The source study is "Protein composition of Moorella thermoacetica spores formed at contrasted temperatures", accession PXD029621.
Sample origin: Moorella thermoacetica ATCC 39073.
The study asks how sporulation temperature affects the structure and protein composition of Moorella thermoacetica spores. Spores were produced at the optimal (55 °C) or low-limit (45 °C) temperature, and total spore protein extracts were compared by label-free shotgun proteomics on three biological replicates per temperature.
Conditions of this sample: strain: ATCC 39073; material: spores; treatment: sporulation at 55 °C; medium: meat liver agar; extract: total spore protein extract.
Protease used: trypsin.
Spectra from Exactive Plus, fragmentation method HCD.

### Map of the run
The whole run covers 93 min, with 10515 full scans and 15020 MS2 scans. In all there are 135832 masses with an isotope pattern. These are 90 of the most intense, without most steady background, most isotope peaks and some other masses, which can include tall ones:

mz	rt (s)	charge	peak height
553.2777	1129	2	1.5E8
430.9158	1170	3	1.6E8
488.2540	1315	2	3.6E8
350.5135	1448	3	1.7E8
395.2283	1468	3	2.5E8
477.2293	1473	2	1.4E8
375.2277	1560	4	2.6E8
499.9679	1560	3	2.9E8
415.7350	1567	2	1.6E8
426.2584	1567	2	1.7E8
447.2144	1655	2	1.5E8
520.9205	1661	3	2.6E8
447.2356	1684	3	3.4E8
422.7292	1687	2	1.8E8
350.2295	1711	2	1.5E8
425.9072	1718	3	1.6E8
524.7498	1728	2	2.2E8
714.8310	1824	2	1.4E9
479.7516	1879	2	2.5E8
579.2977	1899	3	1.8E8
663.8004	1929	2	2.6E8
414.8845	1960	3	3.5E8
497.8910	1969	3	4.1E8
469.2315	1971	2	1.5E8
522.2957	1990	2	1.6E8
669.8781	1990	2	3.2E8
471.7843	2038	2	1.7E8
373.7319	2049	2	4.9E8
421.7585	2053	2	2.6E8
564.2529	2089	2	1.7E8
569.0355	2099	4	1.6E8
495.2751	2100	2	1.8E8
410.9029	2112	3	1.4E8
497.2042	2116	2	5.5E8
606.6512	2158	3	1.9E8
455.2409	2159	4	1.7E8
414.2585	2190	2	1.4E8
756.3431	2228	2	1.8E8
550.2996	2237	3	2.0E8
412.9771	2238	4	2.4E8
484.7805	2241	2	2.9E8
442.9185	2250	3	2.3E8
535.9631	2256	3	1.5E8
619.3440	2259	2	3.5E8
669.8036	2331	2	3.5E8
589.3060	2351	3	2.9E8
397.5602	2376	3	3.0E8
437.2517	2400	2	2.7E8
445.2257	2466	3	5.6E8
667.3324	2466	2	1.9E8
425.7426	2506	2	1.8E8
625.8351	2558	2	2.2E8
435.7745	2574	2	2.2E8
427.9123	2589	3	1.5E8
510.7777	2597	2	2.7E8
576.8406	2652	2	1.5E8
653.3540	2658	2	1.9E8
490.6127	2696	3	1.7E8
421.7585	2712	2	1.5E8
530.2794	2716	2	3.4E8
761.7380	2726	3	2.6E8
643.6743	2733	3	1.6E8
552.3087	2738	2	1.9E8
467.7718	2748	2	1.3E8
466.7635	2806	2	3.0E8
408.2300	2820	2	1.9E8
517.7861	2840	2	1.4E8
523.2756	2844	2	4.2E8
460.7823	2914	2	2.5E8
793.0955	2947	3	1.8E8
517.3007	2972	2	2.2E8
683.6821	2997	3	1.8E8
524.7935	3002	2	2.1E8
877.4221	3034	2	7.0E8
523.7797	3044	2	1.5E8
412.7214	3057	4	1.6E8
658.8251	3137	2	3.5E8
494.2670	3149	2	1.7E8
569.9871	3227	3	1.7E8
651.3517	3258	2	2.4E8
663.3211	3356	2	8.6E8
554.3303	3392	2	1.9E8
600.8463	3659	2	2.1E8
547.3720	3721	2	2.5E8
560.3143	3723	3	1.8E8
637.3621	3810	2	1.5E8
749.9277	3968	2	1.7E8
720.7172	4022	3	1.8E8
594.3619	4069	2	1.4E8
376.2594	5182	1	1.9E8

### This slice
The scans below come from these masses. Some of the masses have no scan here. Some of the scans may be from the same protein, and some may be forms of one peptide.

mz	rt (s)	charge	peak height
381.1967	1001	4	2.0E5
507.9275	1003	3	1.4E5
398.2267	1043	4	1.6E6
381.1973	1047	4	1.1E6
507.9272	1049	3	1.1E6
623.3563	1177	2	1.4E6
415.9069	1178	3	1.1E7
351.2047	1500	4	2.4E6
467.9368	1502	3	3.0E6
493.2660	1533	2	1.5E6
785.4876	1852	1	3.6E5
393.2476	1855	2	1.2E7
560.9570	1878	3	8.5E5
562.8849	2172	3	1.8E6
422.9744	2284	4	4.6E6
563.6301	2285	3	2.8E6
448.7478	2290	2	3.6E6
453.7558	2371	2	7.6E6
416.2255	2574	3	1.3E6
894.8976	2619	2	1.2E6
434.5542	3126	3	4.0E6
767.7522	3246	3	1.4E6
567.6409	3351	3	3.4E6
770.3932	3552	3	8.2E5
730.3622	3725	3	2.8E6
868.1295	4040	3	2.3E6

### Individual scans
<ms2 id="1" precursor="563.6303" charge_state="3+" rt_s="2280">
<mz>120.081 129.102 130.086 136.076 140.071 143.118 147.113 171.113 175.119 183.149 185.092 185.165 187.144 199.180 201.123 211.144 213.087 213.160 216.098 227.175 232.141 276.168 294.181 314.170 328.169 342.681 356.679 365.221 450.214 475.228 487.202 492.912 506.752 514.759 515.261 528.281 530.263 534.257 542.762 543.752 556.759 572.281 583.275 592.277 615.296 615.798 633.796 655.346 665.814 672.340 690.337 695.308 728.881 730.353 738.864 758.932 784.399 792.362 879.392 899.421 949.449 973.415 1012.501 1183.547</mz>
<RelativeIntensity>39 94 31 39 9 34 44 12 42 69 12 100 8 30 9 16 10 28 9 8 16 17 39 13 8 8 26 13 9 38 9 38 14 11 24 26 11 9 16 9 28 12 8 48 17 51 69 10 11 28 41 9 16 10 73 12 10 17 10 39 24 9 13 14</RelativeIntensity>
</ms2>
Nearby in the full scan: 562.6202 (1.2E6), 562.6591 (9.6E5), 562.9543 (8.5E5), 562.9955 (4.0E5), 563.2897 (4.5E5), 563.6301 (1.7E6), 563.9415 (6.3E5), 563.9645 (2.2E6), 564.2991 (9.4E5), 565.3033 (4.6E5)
Identified fragments: 147.11: y1 +K | 294.18: y2 +F | 365.22: y3 +A | 528.28: y4 +Y | 583.28: y9^2 | 633.80: y10^2 +T | 690.34: y11^2 +I | 738.86: y12^2 +P | 492.91: y12^3 | 213.16: b2 +VL | 129.10: y1-H2O | 130.09: y1-NH3 | 276.17: y2-H2O | 730.35: y12-NH3^2 | 185.17: a2 | 120.08: immonium F | 136.08: immonium Y
Candidate: VLPITDRHNDYAFK (99%)
From: Threonine--tRNA ligase (thrS, Q2RHM9)

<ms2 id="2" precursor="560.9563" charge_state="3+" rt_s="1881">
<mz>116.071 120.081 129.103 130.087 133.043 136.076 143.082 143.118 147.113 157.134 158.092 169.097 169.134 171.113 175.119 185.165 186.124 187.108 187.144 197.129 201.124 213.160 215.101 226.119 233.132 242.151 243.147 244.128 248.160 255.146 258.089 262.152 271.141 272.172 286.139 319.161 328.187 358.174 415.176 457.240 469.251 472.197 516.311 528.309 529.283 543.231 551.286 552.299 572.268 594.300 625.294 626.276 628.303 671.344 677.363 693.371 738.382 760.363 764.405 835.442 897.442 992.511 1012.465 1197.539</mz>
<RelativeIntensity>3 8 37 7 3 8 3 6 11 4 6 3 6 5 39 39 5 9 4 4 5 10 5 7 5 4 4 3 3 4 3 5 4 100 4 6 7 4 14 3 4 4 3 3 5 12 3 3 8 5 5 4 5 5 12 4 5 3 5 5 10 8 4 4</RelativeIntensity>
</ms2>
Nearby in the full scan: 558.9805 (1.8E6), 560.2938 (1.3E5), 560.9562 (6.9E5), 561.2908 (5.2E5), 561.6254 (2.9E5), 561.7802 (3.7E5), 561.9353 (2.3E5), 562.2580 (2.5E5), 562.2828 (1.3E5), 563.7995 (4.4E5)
Identified fragments: 175.12: y1 +R | 272.17: y2 +P | 671.34: y6 | 897.44: y8 +PE | 1012.47: y9 +D | 213.16: b2 +LV | 328.19: b3 +D | 158.09: y1-NH3 | 255.15: y2-NH3 | 992.51: b9-H2O | 185.17: a2 | 143.12: int(VA-CO) | 171.11: int(VA) | 187.11: int(VD-CO) | 215.10: int(VD) | 243.15: int(NK) | 244.13: int(KD) | 286.14: int(VAD) | 358.17: int(NKD) | 457.24: int(DVNK) | 626.28: int(PENVAD)
Candidate: LVDVNKDPENVADPR (99%)
From: N-formylglutamate amidohydrolase (Moth_1264, Q2RJ11)

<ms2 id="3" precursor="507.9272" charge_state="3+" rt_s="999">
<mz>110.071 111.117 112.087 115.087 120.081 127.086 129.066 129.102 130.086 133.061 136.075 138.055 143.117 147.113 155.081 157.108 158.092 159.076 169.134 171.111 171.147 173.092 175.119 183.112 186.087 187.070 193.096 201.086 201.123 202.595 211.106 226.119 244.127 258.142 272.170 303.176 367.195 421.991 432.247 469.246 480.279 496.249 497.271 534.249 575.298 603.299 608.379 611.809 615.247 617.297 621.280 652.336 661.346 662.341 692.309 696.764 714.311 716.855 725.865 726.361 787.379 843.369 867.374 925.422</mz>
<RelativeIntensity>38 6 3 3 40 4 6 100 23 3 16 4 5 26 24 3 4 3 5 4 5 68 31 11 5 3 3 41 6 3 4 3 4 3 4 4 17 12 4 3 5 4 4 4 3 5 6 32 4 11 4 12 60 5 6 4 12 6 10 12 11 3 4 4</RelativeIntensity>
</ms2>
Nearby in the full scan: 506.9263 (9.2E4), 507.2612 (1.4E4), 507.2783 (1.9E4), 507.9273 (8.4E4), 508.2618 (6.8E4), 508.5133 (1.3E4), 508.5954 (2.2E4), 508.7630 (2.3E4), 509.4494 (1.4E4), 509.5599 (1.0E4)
Identified fragments: 147.11: y1 +K | 367.20: y3 +GY | 480.28: y4 +I | 608.38: y5 +K | 497.27: y8^2 +RND | 611.81: y10^2 +ND | 661.35: y11^2 +V | 725.87: y12^2 +E | 201.09: b2 +AE | 129.10: y1-H2O | 130.09: y1-NH3 | 603.30: y10-NH3^2 | 652.34: y11-H2O^2 | 716.86: y12-H2O^2 | 173.09: a2 | 143.12: int(IG-CO) | 171.11: int(IG) | 244.13: int(DK) | 112.09: immonium R-NH3 | 136.08: immonium Y | 726.36: y12^2 13C
Candidate: AEVNDRNDKIGYK (99%)
From: Threonine--tRNA ligase (thrS, Q2RHM9)

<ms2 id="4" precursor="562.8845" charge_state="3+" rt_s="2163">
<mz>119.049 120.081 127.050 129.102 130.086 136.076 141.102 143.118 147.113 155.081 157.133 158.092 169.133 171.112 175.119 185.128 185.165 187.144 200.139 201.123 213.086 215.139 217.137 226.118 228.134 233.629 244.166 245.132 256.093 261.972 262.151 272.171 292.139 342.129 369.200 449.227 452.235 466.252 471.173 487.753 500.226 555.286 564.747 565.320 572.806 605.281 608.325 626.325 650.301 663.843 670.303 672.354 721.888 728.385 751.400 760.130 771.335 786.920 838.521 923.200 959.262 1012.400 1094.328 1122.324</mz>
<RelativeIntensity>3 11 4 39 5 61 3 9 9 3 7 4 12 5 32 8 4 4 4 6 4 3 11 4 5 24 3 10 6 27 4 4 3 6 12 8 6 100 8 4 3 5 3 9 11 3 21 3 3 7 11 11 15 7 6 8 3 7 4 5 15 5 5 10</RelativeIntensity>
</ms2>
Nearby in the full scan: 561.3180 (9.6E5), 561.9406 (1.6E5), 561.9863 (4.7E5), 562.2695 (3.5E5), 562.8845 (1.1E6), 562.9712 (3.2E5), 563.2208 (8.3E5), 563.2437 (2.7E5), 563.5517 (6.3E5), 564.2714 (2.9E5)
Identified fragments: -
Candidate: unknown

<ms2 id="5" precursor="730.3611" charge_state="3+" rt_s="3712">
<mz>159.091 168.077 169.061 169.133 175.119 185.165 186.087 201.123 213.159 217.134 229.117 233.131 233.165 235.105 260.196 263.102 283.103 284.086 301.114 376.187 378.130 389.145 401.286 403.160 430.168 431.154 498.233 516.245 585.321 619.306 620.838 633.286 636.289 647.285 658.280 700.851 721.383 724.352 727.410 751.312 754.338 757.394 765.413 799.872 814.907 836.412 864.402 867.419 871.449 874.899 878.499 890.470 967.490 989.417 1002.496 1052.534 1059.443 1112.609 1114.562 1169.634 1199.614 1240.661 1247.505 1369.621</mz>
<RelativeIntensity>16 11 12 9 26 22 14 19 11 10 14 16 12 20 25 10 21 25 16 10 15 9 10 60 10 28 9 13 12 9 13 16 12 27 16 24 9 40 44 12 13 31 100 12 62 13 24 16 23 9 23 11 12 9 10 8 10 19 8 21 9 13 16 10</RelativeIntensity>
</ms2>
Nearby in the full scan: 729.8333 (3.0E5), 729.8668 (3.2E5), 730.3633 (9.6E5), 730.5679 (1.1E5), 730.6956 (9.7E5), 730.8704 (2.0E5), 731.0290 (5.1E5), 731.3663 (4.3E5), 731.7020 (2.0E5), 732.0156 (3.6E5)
Identified fragments: 260.20: y2 +LK | 765.41: y7 | 878.50: y8 +L | 1112.61: y10 +PH | 1169.63: y11 +G | 585.32: y11^2 | 1240.66: y12 +A | 620.84: y12^2 | 700.85: y13^2 +C[Carbamidomethyl] | 757.39: y14^2 +L | 814.91: y15^2 +D | 871.45: y16^2 +I | 1002.50: y18^2 +DF | 186.09: b2 +QG | 301.11: b3 +D | 168.08: b2-H2O | 169.06: b2-NH3 | 283.10: b3-H2O | 284.09: b3-NH3 | 430.17: b4-H2O | 431.15: b4-NH3 | 658.28: b6-H2O | 647.29: b12-H2O^2 | 874.90: b17-H2O^2 | 724.35: precursor-H2O^3 | 201.12: int(ID-CO) | 229.12: int(ID) | 263.10: int(DF) | 376.19: int(DFI) | 389.15: int(DLC[Carbamidomethyl]) | 619.31: int(PSTGYL)
Candidate: QGDFIDLC[Carbamidomethyl]AGPHLPSTGYLK (99%)
From: Threonine--tRNA ligase (thrS, Q2RHM9)

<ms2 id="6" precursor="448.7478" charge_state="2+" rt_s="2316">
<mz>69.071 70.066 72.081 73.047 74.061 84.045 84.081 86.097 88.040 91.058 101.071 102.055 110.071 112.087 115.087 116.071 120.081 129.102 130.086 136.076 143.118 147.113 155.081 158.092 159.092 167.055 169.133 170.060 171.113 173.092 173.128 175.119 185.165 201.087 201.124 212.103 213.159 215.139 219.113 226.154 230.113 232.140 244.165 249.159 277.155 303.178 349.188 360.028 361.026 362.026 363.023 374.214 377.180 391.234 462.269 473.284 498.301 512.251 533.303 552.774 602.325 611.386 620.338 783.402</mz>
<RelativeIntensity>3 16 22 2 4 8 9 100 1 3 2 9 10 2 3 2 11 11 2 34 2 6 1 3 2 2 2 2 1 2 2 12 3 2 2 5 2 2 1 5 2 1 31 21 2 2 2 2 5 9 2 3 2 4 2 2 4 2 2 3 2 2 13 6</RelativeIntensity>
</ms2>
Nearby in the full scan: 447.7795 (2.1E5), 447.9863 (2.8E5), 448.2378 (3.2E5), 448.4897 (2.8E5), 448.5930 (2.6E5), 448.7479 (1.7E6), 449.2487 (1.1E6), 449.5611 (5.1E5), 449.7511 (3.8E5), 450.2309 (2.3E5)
Identified fragments: 147.11: y1 +K | 244.17: y2 +P | 391.23: y3 +F | 462.27: y4 +A | 620.34: y6 +GT | 783.40: y7 +Y | 277.16: b2 +IY | 129.10: y1-H2O | 130.09: y1-NH3 | 226.15: y2-H2O | 602.33: y6-H2O | 249.16: a2 | 155.08: int(TA-H2O) | 173.09: int(TA) | 212.10: int(GTA-H2O) | 219.11: int(AF) | 230.11: int(GTA) | 377.18: int(GTAF) | 70.07: immonium P | 74.06: immonium T | 84.08: immonium K-NH3 | 86.10: immonium L/I | 120.08: immonium F | 136.08: immonium Y
Candidate: IYGTAFPK (99%)
From: Threonine--tRNA ligase (thrS, Q2RHM9)

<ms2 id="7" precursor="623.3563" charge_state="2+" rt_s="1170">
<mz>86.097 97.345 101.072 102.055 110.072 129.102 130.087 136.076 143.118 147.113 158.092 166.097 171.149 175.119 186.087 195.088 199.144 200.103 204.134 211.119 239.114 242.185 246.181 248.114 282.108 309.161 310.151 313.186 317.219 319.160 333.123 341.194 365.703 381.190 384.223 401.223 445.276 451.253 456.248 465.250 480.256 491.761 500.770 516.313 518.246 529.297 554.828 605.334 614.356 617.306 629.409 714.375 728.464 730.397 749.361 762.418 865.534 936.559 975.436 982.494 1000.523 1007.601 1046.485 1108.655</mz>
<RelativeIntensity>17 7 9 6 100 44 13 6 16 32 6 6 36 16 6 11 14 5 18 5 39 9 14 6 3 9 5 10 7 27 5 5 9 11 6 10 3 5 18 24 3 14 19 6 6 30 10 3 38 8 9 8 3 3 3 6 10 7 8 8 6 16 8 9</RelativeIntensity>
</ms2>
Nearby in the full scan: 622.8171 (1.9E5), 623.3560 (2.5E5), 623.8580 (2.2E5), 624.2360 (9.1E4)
Identified fragments: 147.11: y1 +K | 246.18: y2 +V | 317.22: y3 +A | 445.28: y4 +Q | 516.31: y5 +A | 728.46: y7 +VL | 865.53: y8 +H | 936.56: y9 +A | 1007.60: y10 +A | 1108.66: y11 +T | 554.83: y11^2 | 239.11: b2 +HT | 310.15: b3 +A | 381.19: b4 +A | 518.25: b5 +H | 617.31: b6 +V | 309.16: b6^2 | 730.40: b7 +L | 365.70: b7^2 | 401.22: b8^2 +A | 465.25: b9^2 +Q | 1000.52: b10 +A | 500.77: b10^2 | 129.10: y1-H2O | 130.09: y1-NH3 | 456.25: b9-H2O^2 | 491.76: b10-H2O^2 | 211.12: a2 | 614.36: precursor-H2O^2 | 200.10: int(AQ) | 86.10: immonium L/I | 101.07: immonium Q | 110.07: immonium H
Candidate: HTAAHVLAQAVK (99%)
From: Threonine--tRNA ligase (thrS, Q2RHM9)
Probably co-isolated: VVNAM[Oxidation]GQPIDGK, 2+, precursor 622.82. Ions: 199.14: b2 | 204.13: y2 | 313.19: b3 | 319.16: y3 | 384.22: b4 | 529.30: y5 | 714.38: y7 | 1046.49: y10

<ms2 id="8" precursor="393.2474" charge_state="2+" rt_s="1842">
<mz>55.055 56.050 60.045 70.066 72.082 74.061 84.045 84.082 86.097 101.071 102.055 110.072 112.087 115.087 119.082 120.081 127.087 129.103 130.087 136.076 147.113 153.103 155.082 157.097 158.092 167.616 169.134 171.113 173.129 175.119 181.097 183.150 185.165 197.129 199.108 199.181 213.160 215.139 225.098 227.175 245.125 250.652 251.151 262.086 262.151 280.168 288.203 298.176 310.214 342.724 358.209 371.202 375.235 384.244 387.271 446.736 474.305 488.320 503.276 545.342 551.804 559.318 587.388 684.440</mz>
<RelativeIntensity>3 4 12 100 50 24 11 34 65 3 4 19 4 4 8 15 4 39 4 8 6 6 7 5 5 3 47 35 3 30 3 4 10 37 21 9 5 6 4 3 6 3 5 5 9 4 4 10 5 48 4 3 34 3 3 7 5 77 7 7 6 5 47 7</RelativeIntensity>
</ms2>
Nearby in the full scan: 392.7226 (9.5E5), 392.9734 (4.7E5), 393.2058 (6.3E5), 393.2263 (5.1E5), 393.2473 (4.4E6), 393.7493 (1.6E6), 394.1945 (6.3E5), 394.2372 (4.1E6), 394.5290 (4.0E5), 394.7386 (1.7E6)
Identified fragments: 175.12: y1 +R | 262.15: y2 +S | 375.24: y3 +L | 488.32: y4 +I | 587.39: y5 +V | 684.44: y6 +P | 342.72: y6^2 | 199.11: b2 +TP | 298.18: b3 +V | 158.09: y1-NH3 | 245.13: y2-NH3 | 358.21: y3-NH3 | 181.10: b2-H2O | 280.17: b3-H2O | 74.06: a1 | 171.11: a2 | 384.24: precursor-H2O^2 | 169.13: int(PV-CO) | 185.17: int(VI-CO) | 197.13: int(PV) | 199.18: int(IL-CO) | 213.16: int(VI) | 227.18: int(IL) | 310.21: int(PVI) | 60.05: immonium S | 70.07: immonium P | 72.08: immonium V | 86.10: immonium L/I | 112.09: immonium R-NH3
Candidate: TPVILSR (99%)
From: Threonine--tRNA ligase (thrS, Q2RHM9)

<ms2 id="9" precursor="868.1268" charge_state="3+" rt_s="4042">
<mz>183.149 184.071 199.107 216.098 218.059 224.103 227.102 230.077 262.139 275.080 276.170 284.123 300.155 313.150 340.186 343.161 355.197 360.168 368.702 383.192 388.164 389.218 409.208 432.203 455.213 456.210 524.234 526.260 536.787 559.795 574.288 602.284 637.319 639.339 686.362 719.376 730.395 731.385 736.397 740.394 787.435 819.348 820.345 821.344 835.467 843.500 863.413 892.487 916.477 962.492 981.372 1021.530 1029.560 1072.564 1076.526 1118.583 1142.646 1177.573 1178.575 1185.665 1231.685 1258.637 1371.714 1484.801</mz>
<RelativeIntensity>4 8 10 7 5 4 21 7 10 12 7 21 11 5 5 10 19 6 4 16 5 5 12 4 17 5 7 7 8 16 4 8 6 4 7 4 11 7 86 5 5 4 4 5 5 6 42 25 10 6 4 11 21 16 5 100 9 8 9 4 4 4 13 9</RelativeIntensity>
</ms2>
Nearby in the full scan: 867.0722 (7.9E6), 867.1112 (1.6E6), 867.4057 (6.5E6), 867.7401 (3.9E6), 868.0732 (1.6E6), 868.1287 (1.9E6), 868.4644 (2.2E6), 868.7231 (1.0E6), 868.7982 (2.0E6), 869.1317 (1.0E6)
Identified fragments: 526.26: y4 | 639.34: y5 +I | 736.40: y6 +P | 368.70: y6^2 | 835.47: y7 +V | 892.49: y8 +G | 1021.53: y9 +E | 1118.58: y10 +P | 559.80: y10^2 | 300.16: b3 +LGE | 787.44: b7 | 916.48: b8 +E | 1029.56: b9 +L | 1142.65: b10 +I | 1371.71: b12 +ND | 686.36: b12^2 | 1484.80: b13 +L | 719.38: y6-NH3 | 199.11: int(EP-CO) | 227.10: int(EP) | 230.08: int(ND) | 284.12: int(GEP) | 340.19: int(LPE) | 343.16: int(IND) | 383.19: int(PEGV) | 389.22: int(PYK) | 455.21: int(DLPE)
Candidate: LGEPYKVELINDLPEGVPISTYR (99%)
From: Threonine--tRNA ligase (thrS, Q2RHM9)

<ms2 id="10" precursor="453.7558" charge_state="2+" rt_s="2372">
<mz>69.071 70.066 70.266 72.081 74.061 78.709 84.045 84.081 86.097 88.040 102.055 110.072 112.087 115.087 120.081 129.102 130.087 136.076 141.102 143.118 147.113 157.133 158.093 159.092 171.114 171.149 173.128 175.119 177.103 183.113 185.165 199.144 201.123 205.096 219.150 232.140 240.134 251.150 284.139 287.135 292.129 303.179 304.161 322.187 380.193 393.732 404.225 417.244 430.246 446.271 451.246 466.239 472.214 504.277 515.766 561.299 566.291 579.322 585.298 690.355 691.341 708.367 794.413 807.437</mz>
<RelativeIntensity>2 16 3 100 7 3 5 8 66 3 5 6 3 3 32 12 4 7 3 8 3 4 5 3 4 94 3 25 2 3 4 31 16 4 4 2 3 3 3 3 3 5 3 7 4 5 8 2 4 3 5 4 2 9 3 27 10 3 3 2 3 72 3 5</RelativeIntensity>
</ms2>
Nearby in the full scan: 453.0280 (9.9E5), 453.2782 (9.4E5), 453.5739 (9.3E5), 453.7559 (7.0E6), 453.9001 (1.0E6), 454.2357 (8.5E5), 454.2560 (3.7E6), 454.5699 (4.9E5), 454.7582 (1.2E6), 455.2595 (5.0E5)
Identified fragments: 175.12: y1 +R | 304.16: y2 +E | 417.24: y3 +I | 504.28: y4 +S | 561.30: y5 +G | 708.37: y6 +F | 807.44: y7 +V | 404.23: y7^2 | 199.14: b2 +VV | 158.09: y1-NH3 | 287.14: y2-NH3 | 690.36: y6-H2O | 691.34: y6-NH3 | 171.15: a2 | 173.13: int(SI-CO) | 177.10: int(FG-CO) | 183.11: int(SI-H2O) | 201.12: int(SI) | 205.10: int(FG) | 292.13: int(FGS) | 72.08: immonium V | 84.05: immonium E-H2O | 86.10: immonium L/I | 102.06: immonium E | 112.09: immonium R-NH3 | 120.08: immonium F
Candidate: VVFGSIER (99%)
From: Threonine--tRNA ligase (thrS, Q2RHM9)

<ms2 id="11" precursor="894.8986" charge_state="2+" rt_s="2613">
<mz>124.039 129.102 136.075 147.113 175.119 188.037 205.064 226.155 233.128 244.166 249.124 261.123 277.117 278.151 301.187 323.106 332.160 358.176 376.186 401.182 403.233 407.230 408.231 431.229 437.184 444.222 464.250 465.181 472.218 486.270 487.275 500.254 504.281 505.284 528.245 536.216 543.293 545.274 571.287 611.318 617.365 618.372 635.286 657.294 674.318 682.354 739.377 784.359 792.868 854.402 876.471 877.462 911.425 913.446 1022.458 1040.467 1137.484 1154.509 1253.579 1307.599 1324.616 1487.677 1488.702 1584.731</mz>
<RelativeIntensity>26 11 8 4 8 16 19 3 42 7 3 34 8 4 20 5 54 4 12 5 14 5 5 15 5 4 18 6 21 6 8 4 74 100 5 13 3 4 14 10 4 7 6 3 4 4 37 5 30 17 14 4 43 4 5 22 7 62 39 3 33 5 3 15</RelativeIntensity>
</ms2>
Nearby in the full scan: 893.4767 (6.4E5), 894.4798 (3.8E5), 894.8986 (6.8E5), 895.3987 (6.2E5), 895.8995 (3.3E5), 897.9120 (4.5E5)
Identified fragments: 147.11: y1 +K | 244.17: y2 +P | 301.19: y3 +G | 464.25: y4 +Y | 611.32: y5 +F | 682.35: y6 +A | 739.38: y7 +G | 854.40: y8 +D | 911.43: y9 +G | 1040.47: y10 +E | 1154.51: y11 +N | 1253.58: y12 +V | 1324.62: y13 +A | 1487.68: y14 +Y | 1584.73: y15 +P | 792.87: y15^2 | 205.06: b2 +GM[Oxidation] | 465.18: b4 +PY | 536.22: b5 +A | 635.29: b6 +V | 129.10: y1-H2O | 226.16: y2-H2O | 1022.46: y10-H2O | 1137.48: y11-NH3 | 1307.60: y13-NH3 | 784.36: y15-NH3^2 | 401.18: b4-CH4SO | 472.22: b5-CH4SO | 571.29: b6-CH4SO | 437.18: a4 | 233.13: int(PY-CO) | 261.12: int(PY) | 332.16: int(PYA) | 431.23: int(PYAV) | 545.27: int(PYAVN) | 674.32: int(PYAVNE) | 136.08: immonium Y
Candidate: GM[Oxidation]PYAVNEGDGAFYGPK (99%)
From: Threonine--tRNA ligase (thrS, Q2RHM9)

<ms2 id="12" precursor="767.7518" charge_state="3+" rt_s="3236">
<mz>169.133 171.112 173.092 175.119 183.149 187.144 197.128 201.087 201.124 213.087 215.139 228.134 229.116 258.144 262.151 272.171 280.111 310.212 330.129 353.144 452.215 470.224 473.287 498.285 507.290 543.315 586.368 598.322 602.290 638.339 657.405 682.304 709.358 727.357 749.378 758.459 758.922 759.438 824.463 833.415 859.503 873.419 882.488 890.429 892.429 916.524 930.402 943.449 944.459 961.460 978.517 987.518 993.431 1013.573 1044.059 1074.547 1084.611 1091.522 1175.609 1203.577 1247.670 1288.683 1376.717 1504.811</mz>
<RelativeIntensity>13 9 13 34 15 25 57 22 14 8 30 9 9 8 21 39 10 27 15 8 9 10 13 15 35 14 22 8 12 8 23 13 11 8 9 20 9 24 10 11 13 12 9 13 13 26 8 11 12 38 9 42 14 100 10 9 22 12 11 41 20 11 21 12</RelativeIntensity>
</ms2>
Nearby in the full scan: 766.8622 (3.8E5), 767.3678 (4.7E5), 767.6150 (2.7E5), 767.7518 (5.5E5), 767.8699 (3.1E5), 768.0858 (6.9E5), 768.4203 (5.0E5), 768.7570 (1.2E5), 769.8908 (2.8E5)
Identified fragments: 175.12: y1 +R | 473.29: y4 +QVA | 586.37: y5 +L | 657.41: y6 +A | 758.46: y7 +T | 859.50: y8 +T | 916.52: y9 +G | 1013.57: y10 +P | 507.29: y10^2 | 1084.61: y11 +A | 1247.67: y12 +Y | 1376.72: y13 +E | 1504.81: y14 +K | 987.52: y19^2 | 1044.06: y20^2 +L | 215.14: b2 +IT | 1288.68: b12 | 498.29: y10-H2O^2 | 978.52: y19-H2O^2 | 197.13: b2-H2O | 310.21: b3-H2O | 187.14: a2 | 171.11: int(VA) | 173.09: int(TA) | 201.12: int(TV) | 213.09: int(PD) | 228.13: int(QV) | 258.14: int(KE) | 470.22: int(PDGTV) | 598.32: int(PDGTVK)
Candidate: ITLPDGTVKEYAPGTTALQVAR (99%)
From: Threonine--tRNA ligase (thrS, Q2RHM9)

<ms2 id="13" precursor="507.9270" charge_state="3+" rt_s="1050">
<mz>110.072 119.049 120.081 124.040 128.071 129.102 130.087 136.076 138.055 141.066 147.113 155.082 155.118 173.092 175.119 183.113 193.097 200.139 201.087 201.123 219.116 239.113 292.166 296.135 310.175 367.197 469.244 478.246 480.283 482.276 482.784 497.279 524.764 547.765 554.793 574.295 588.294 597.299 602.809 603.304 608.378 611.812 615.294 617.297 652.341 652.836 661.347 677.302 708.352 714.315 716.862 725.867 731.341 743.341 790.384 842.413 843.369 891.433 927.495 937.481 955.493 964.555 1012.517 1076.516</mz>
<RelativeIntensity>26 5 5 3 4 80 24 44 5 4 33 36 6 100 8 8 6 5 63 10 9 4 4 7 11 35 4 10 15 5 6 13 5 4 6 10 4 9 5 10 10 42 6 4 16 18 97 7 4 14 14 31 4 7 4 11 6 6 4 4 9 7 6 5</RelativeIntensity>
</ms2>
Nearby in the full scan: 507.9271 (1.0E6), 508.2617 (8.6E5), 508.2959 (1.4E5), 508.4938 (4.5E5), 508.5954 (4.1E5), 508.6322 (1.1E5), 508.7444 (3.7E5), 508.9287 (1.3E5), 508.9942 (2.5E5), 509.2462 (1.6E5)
Same precursor as scan 3. The peaks in common include that scan's y1, y3, y4, y5, y8^2, y10^2, y11^2 and y12^2.
Identified fragments: 147.11: y1 +K | 310.18: y2 +Y | 367.20: y3 +G | 480.28: y4 +I | 608.38: y5 +K | 497.28: y8^2 +RND | 554.79: y9^2 +D | 611.81: y10^2 +N | 661.35: y11^2 +V | 725.87: y12^2 +E | 201.09: b2 +AE | 129.10: y1-H2O | 130.09: y1-NH3 | 292.17: y2-H2O | 602.81: y10-H2O^2 | 603.30: y10-NH3^2 | 652.34: y11-H2O^2 | 652.84: y11-NH3^2 | 716.86: y12-H2O^2 | 173.09: a2 | 136.08: immonium Y
Candidate: AEVNDRNDKIGYK (99%)
From: Threonine--tRNA ligase (thrS, Q2RHM9)

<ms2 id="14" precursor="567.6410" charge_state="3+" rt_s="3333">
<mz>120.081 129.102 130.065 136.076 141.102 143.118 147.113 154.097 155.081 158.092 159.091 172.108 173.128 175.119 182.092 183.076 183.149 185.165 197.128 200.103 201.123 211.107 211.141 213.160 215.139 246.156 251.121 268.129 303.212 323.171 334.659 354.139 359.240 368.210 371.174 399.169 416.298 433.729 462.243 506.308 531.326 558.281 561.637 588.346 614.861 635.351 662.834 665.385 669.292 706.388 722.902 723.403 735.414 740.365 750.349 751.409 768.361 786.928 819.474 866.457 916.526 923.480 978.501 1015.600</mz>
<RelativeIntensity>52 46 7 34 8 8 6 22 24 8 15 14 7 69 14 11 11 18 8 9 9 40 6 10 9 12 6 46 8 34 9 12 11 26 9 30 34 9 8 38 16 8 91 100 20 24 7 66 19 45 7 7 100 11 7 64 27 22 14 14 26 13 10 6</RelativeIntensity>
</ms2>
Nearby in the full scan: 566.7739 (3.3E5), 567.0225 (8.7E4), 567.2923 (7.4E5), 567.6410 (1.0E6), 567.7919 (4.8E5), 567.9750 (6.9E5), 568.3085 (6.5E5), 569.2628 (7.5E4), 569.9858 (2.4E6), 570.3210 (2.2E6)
Identified fragments: 175.12: y1 +R | 246.16: y2 +A | 359.24: y3 +I | 506.31: y4 +F | 635.35: y5 +E | 706.39: y6 +A | 819.47: y7 +L | 916.53: y8 +P | 1015.60: y9 +V | 614.86: y11^2 +GR | 665.39: y12^2 +T | 722.90: y13^2 +D | 751.41: y14^2 +G | 786.93: y15^2 +A | 200.10: b2 +QA | 158.09: y1-NH3 | 182.09: b2-H2O | 183.08: b2-NH3 | 354.14: b4-H2O | 669.29: b7-NH3 | 334.66: b7-H2O^2 | 768.36: b8-NH3 | 978.50: b10-NH3 | 662.83: b13-H2O^2 | 172.11: a2 | 561.64: precursor-H2O^3 | 197.13: int(VP) | 120.08: immonium F | 723.40: y13^2 13C
Candidate: QAGDTGRVPLAEFIAR (99%)
From: Threonine--tRNA ligase (thrS, Q2RHM9)

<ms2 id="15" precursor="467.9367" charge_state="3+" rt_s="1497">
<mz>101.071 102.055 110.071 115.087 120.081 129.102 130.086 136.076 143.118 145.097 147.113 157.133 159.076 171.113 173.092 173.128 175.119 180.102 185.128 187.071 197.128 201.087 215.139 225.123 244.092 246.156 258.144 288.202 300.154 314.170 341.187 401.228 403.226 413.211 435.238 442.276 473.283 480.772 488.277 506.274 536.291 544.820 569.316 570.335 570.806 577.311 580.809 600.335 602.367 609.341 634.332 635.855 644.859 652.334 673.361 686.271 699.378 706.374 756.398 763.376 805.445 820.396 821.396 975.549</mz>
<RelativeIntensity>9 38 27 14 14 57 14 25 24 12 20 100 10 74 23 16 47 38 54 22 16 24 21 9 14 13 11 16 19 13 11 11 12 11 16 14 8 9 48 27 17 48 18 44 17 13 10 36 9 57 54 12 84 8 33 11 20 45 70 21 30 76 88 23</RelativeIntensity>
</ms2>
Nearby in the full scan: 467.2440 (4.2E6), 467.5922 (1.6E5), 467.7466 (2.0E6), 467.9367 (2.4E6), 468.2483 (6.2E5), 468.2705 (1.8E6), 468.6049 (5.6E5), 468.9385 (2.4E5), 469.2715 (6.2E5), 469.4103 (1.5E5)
Identified fragments: 147.11: y1 +K | 413.21: y3 +HE | 569.32: y4 +R | 706.37: y5 +H | 805.45: y6 +V | 403.23: y6^2 | 975.55: y8 +GL | 488.28: y8^2 | 544.82: y9^2 +L | 609.34: y10^2 +E | 644.86: y11^2 +A | 185.13: b2 +LA | 314.17: b3 +E | 129.10: y1-H2O | 130.09: y1-NH3 | 258.14: y2-H2O | 600.34: y10-H2O^2 | 635.86: y11-H2O^2 | 157.13: a2 | 102.06: immonium E | 110.07: immonium H
Candidate: LAELGLVHRHEK (99%)
From: Threonine--tRNA ligase (thrS, Q2RHM9)
Probably co-isolated: IGEGAAM[Oxidation]IR, 2+, precursor 467.24. Ions: 171.11: b2 | 175.12: y1 | 288.20: y2 | 300.15: b3 | 435.24: y3 | 506.27: y4 | 577.31: y5 | 634.33: y6 | 763.38: y7 | 820.40: y8

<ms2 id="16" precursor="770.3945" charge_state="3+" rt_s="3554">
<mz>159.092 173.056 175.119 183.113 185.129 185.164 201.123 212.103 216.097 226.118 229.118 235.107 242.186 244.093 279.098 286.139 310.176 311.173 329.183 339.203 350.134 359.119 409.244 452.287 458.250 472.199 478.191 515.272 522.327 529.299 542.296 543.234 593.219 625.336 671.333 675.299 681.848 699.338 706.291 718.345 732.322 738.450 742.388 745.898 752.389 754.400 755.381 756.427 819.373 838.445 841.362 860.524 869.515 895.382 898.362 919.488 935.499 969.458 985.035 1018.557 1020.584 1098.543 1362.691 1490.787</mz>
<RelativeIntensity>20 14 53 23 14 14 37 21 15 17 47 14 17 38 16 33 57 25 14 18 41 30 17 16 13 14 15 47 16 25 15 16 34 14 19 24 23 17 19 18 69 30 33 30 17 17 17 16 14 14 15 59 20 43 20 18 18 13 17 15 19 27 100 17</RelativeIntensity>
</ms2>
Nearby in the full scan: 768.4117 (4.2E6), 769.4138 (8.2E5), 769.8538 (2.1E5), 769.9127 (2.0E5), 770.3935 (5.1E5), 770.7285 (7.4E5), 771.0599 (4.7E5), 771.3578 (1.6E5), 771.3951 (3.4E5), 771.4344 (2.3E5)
Identified fragments: 310.18: y2 +YK | 409.24: y3 +V | 522.33: y4 +L | 860.52: y8 | 1362.69: y12 | 681.85: y12^2 | 1490.79: y13 +K | 745.90: y13^2 | 919.49: y16^2 +YAI | 1098.54: y20^2 | 229.12: b2 +ID | 286.14: b3 +G | 472.20: b5 +AD | 201.12: a2 | 226.12: int(PGA) | 244.09: int(DGA) | 339.20: int(PGAI) | 350.13: int(ADY) | 359.12: int(DGAD) | 452.29: int(PGAIL)
Candidate: IDGADYAIKPMNC[Carbamidomethyl]PGAILVYK (99%)
From: Threonine--tRNA ligase (thrS, Q2RHM9)

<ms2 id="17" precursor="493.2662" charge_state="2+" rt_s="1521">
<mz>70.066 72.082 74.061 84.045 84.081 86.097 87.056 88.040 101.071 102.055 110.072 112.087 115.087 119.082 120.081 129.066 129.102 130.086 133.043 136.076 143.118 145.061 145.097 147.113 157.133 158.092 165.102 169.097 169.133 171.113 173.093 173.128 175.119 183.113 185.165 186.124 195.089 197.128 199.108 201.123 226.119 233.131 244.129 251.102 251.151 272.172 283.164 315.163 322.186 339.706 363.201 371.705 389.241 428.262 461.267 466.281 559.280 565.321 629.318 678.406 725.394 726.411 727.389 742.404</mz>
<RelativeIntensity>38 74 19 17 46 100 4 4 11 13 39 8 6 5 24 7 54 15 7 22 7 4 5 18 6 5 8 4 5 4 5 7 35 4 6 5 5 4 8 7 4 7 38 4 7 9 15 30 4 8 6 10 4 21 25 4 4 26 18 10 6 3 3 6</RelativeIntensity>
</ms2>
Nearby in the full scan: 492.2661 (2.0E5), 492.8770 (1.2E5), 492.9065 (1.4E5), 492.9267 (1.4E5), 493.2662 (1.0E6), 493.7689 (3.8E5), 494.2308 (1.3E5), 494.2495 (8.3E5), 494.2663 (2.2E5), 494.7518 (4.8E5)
Identified fragments: 175.12: y1 +R | 629.32: y5 | 315.16: y5^2 | 742.40: y6 +L | 371.71: y6^2 | 145.06: b2 +SG | 244.13: b3 +V | 158.09: y1-NH3 | 428.26: y4-CH4SO | 565.32: y5-CH4SO | 283.16: y5-CH4SO^2 | 678.41: y6-CH4SO | 339.71: y6-CH4SO^2 | 226.12: b3-H2O | 461.27: precursor-CH4SO^2 | 72.08: immonium V | 86.10: immonium L/I | 110.07: immonium H | 112.09: immonium R-NH3
Candidate: SGVLHGLM[Oxidation]R (98%)
From: Threonine--tRNA ligase (thrS, Q2RHM9)

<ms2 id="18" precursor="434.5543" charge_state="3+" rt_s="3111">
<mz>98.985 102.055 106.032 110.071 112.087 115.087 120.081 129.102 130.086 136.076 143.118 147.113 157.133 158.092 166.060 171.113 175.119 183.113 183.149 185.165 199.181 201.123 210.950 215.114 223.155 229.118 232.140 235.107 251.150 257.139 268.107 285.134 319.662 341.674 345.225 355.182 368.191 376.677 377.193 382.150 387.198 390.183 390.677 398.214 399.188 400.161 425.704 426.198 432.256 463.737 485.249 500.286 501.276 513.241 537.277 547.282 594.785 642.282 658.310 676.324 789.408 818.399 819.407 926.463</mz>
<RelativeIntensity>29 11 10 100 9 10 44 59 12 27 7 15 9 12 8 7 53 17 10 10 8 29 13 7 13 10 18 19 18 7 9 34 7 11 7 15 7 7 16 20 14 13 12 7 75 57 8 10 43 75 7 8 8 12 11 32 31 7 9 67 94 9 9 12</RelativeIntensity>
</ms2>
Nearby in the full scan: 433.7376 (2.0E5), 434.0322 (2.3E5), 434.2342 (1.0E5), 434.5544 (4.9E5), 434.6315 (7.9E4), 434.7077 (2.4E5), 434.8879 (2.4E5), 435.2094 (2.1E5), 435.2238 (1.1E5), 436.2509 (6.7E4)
Identified fragments: 175.12: y1 +R | 232.14: y2 +G | 345.23: y3 +L | 432.26: y4 +S | 547.28: y5 +D | 676.32: y6 +E | 789.41: y7 +L | 926.46: y8 +H | 463.74: y8^2 | 537.28: y9^2 +F | 594.79: y10^2 +D | 229.12: b2 +ID | 513.24: b4 +FH | 158.09: y1-NH3 | 215.11: y2-NH3 | 658.31: y6-H2O | 201.12: a2 | 485.25: a4 | 143.12: int(LG-CO) | 171.11: int(LG) | 223.16: int(HL-CO) | 251.15: int(HL) | 257.14: int(FH-CO) | 285.13: int(FH) | 400.16: int(DFH) | 102.06: immonium E | 110.07: immonium H | 112.09: immonium R-NH3 | 120.08: immonium F
Candidate: IDFHLEDSLGR (99%)
From: Threonine--tRNA ligase (thrS, Q2RHM9)

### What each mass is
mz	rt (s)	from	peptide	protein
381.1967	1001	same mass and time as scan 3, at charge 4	AEVNDRNDKIGYK	thrS
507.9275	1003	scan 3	AEVNDRNDKIGYK	thrS
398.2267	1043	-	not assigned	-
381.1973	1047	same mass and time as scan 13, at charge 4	AEVNDRNDKIGYK	thrS
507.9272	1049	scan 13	AEVNDRNDKIGYK	thrS
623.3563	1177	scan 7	HTAAHVLAQAVK	thrS
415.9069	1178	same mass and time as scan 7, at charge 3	HTAAHVLAQAVK	thrS
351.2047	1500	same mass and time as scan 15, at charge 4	LAELGLVHRHEK	thrS
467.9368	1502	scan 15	LAELGLVHRHEK	thrS
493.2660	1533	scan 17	SGVLHGLM[Oxidation]R	thrS
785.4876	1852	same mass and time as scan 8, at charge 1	TPVILSR	thrS
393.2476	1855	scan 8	TPVILSR	thrS
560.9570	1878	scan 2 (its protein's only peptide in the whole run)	LVDVNKDPENVADPR	N-formylglutamate amidohydrolase (Q2RJ11) (rests on one peptide)
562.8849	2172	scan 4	not assigned	-
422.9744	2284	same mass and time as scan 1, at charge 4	VLPITDRHNDYAFK	thrS
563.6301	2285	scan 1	VLPITDRHNDYAFK	thrS
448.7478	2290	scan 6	IYGTAFPK	thrS
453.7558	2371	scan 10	VVFGSIER	thrS
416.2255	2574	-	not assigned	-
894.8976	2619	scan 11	GM[Oxidation]PYAVNEGDGAFYGPK	thrS
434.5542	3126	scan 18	IDFHLEDSLGR	thrS
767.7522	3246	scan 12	ITLPDGTVKEYAPGTTALQVAR	thrS
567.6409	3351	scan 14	QAGDTGRVPLAEFIAR	thrS
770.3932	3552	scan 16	IDGADYAIKPMNC[Carbamidomethyl]PGAILVYK	thrS
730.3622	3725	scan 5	QGDFIDLC[Carbamidomethyl]AGPHLPSTGYLK	thrS
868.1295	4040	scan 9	LGEPYKVELINDLPEGVPISTYR	thrS

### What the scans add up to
- Scans 1, 3, 5, 6, 7, 8, 9, 10, 11, 12, 13, 14, 15, 16, 17 and 18: 15 peptides of Threonine--tRNA ligase (thrS, Q2RHM9). These scans cover residues 3-24, 72-83, 150-192, 216-223, 293-299, 320-340, 353-373, 446-473, 510-517, 541-554, 566-578 and 609-624 of its 633 residues.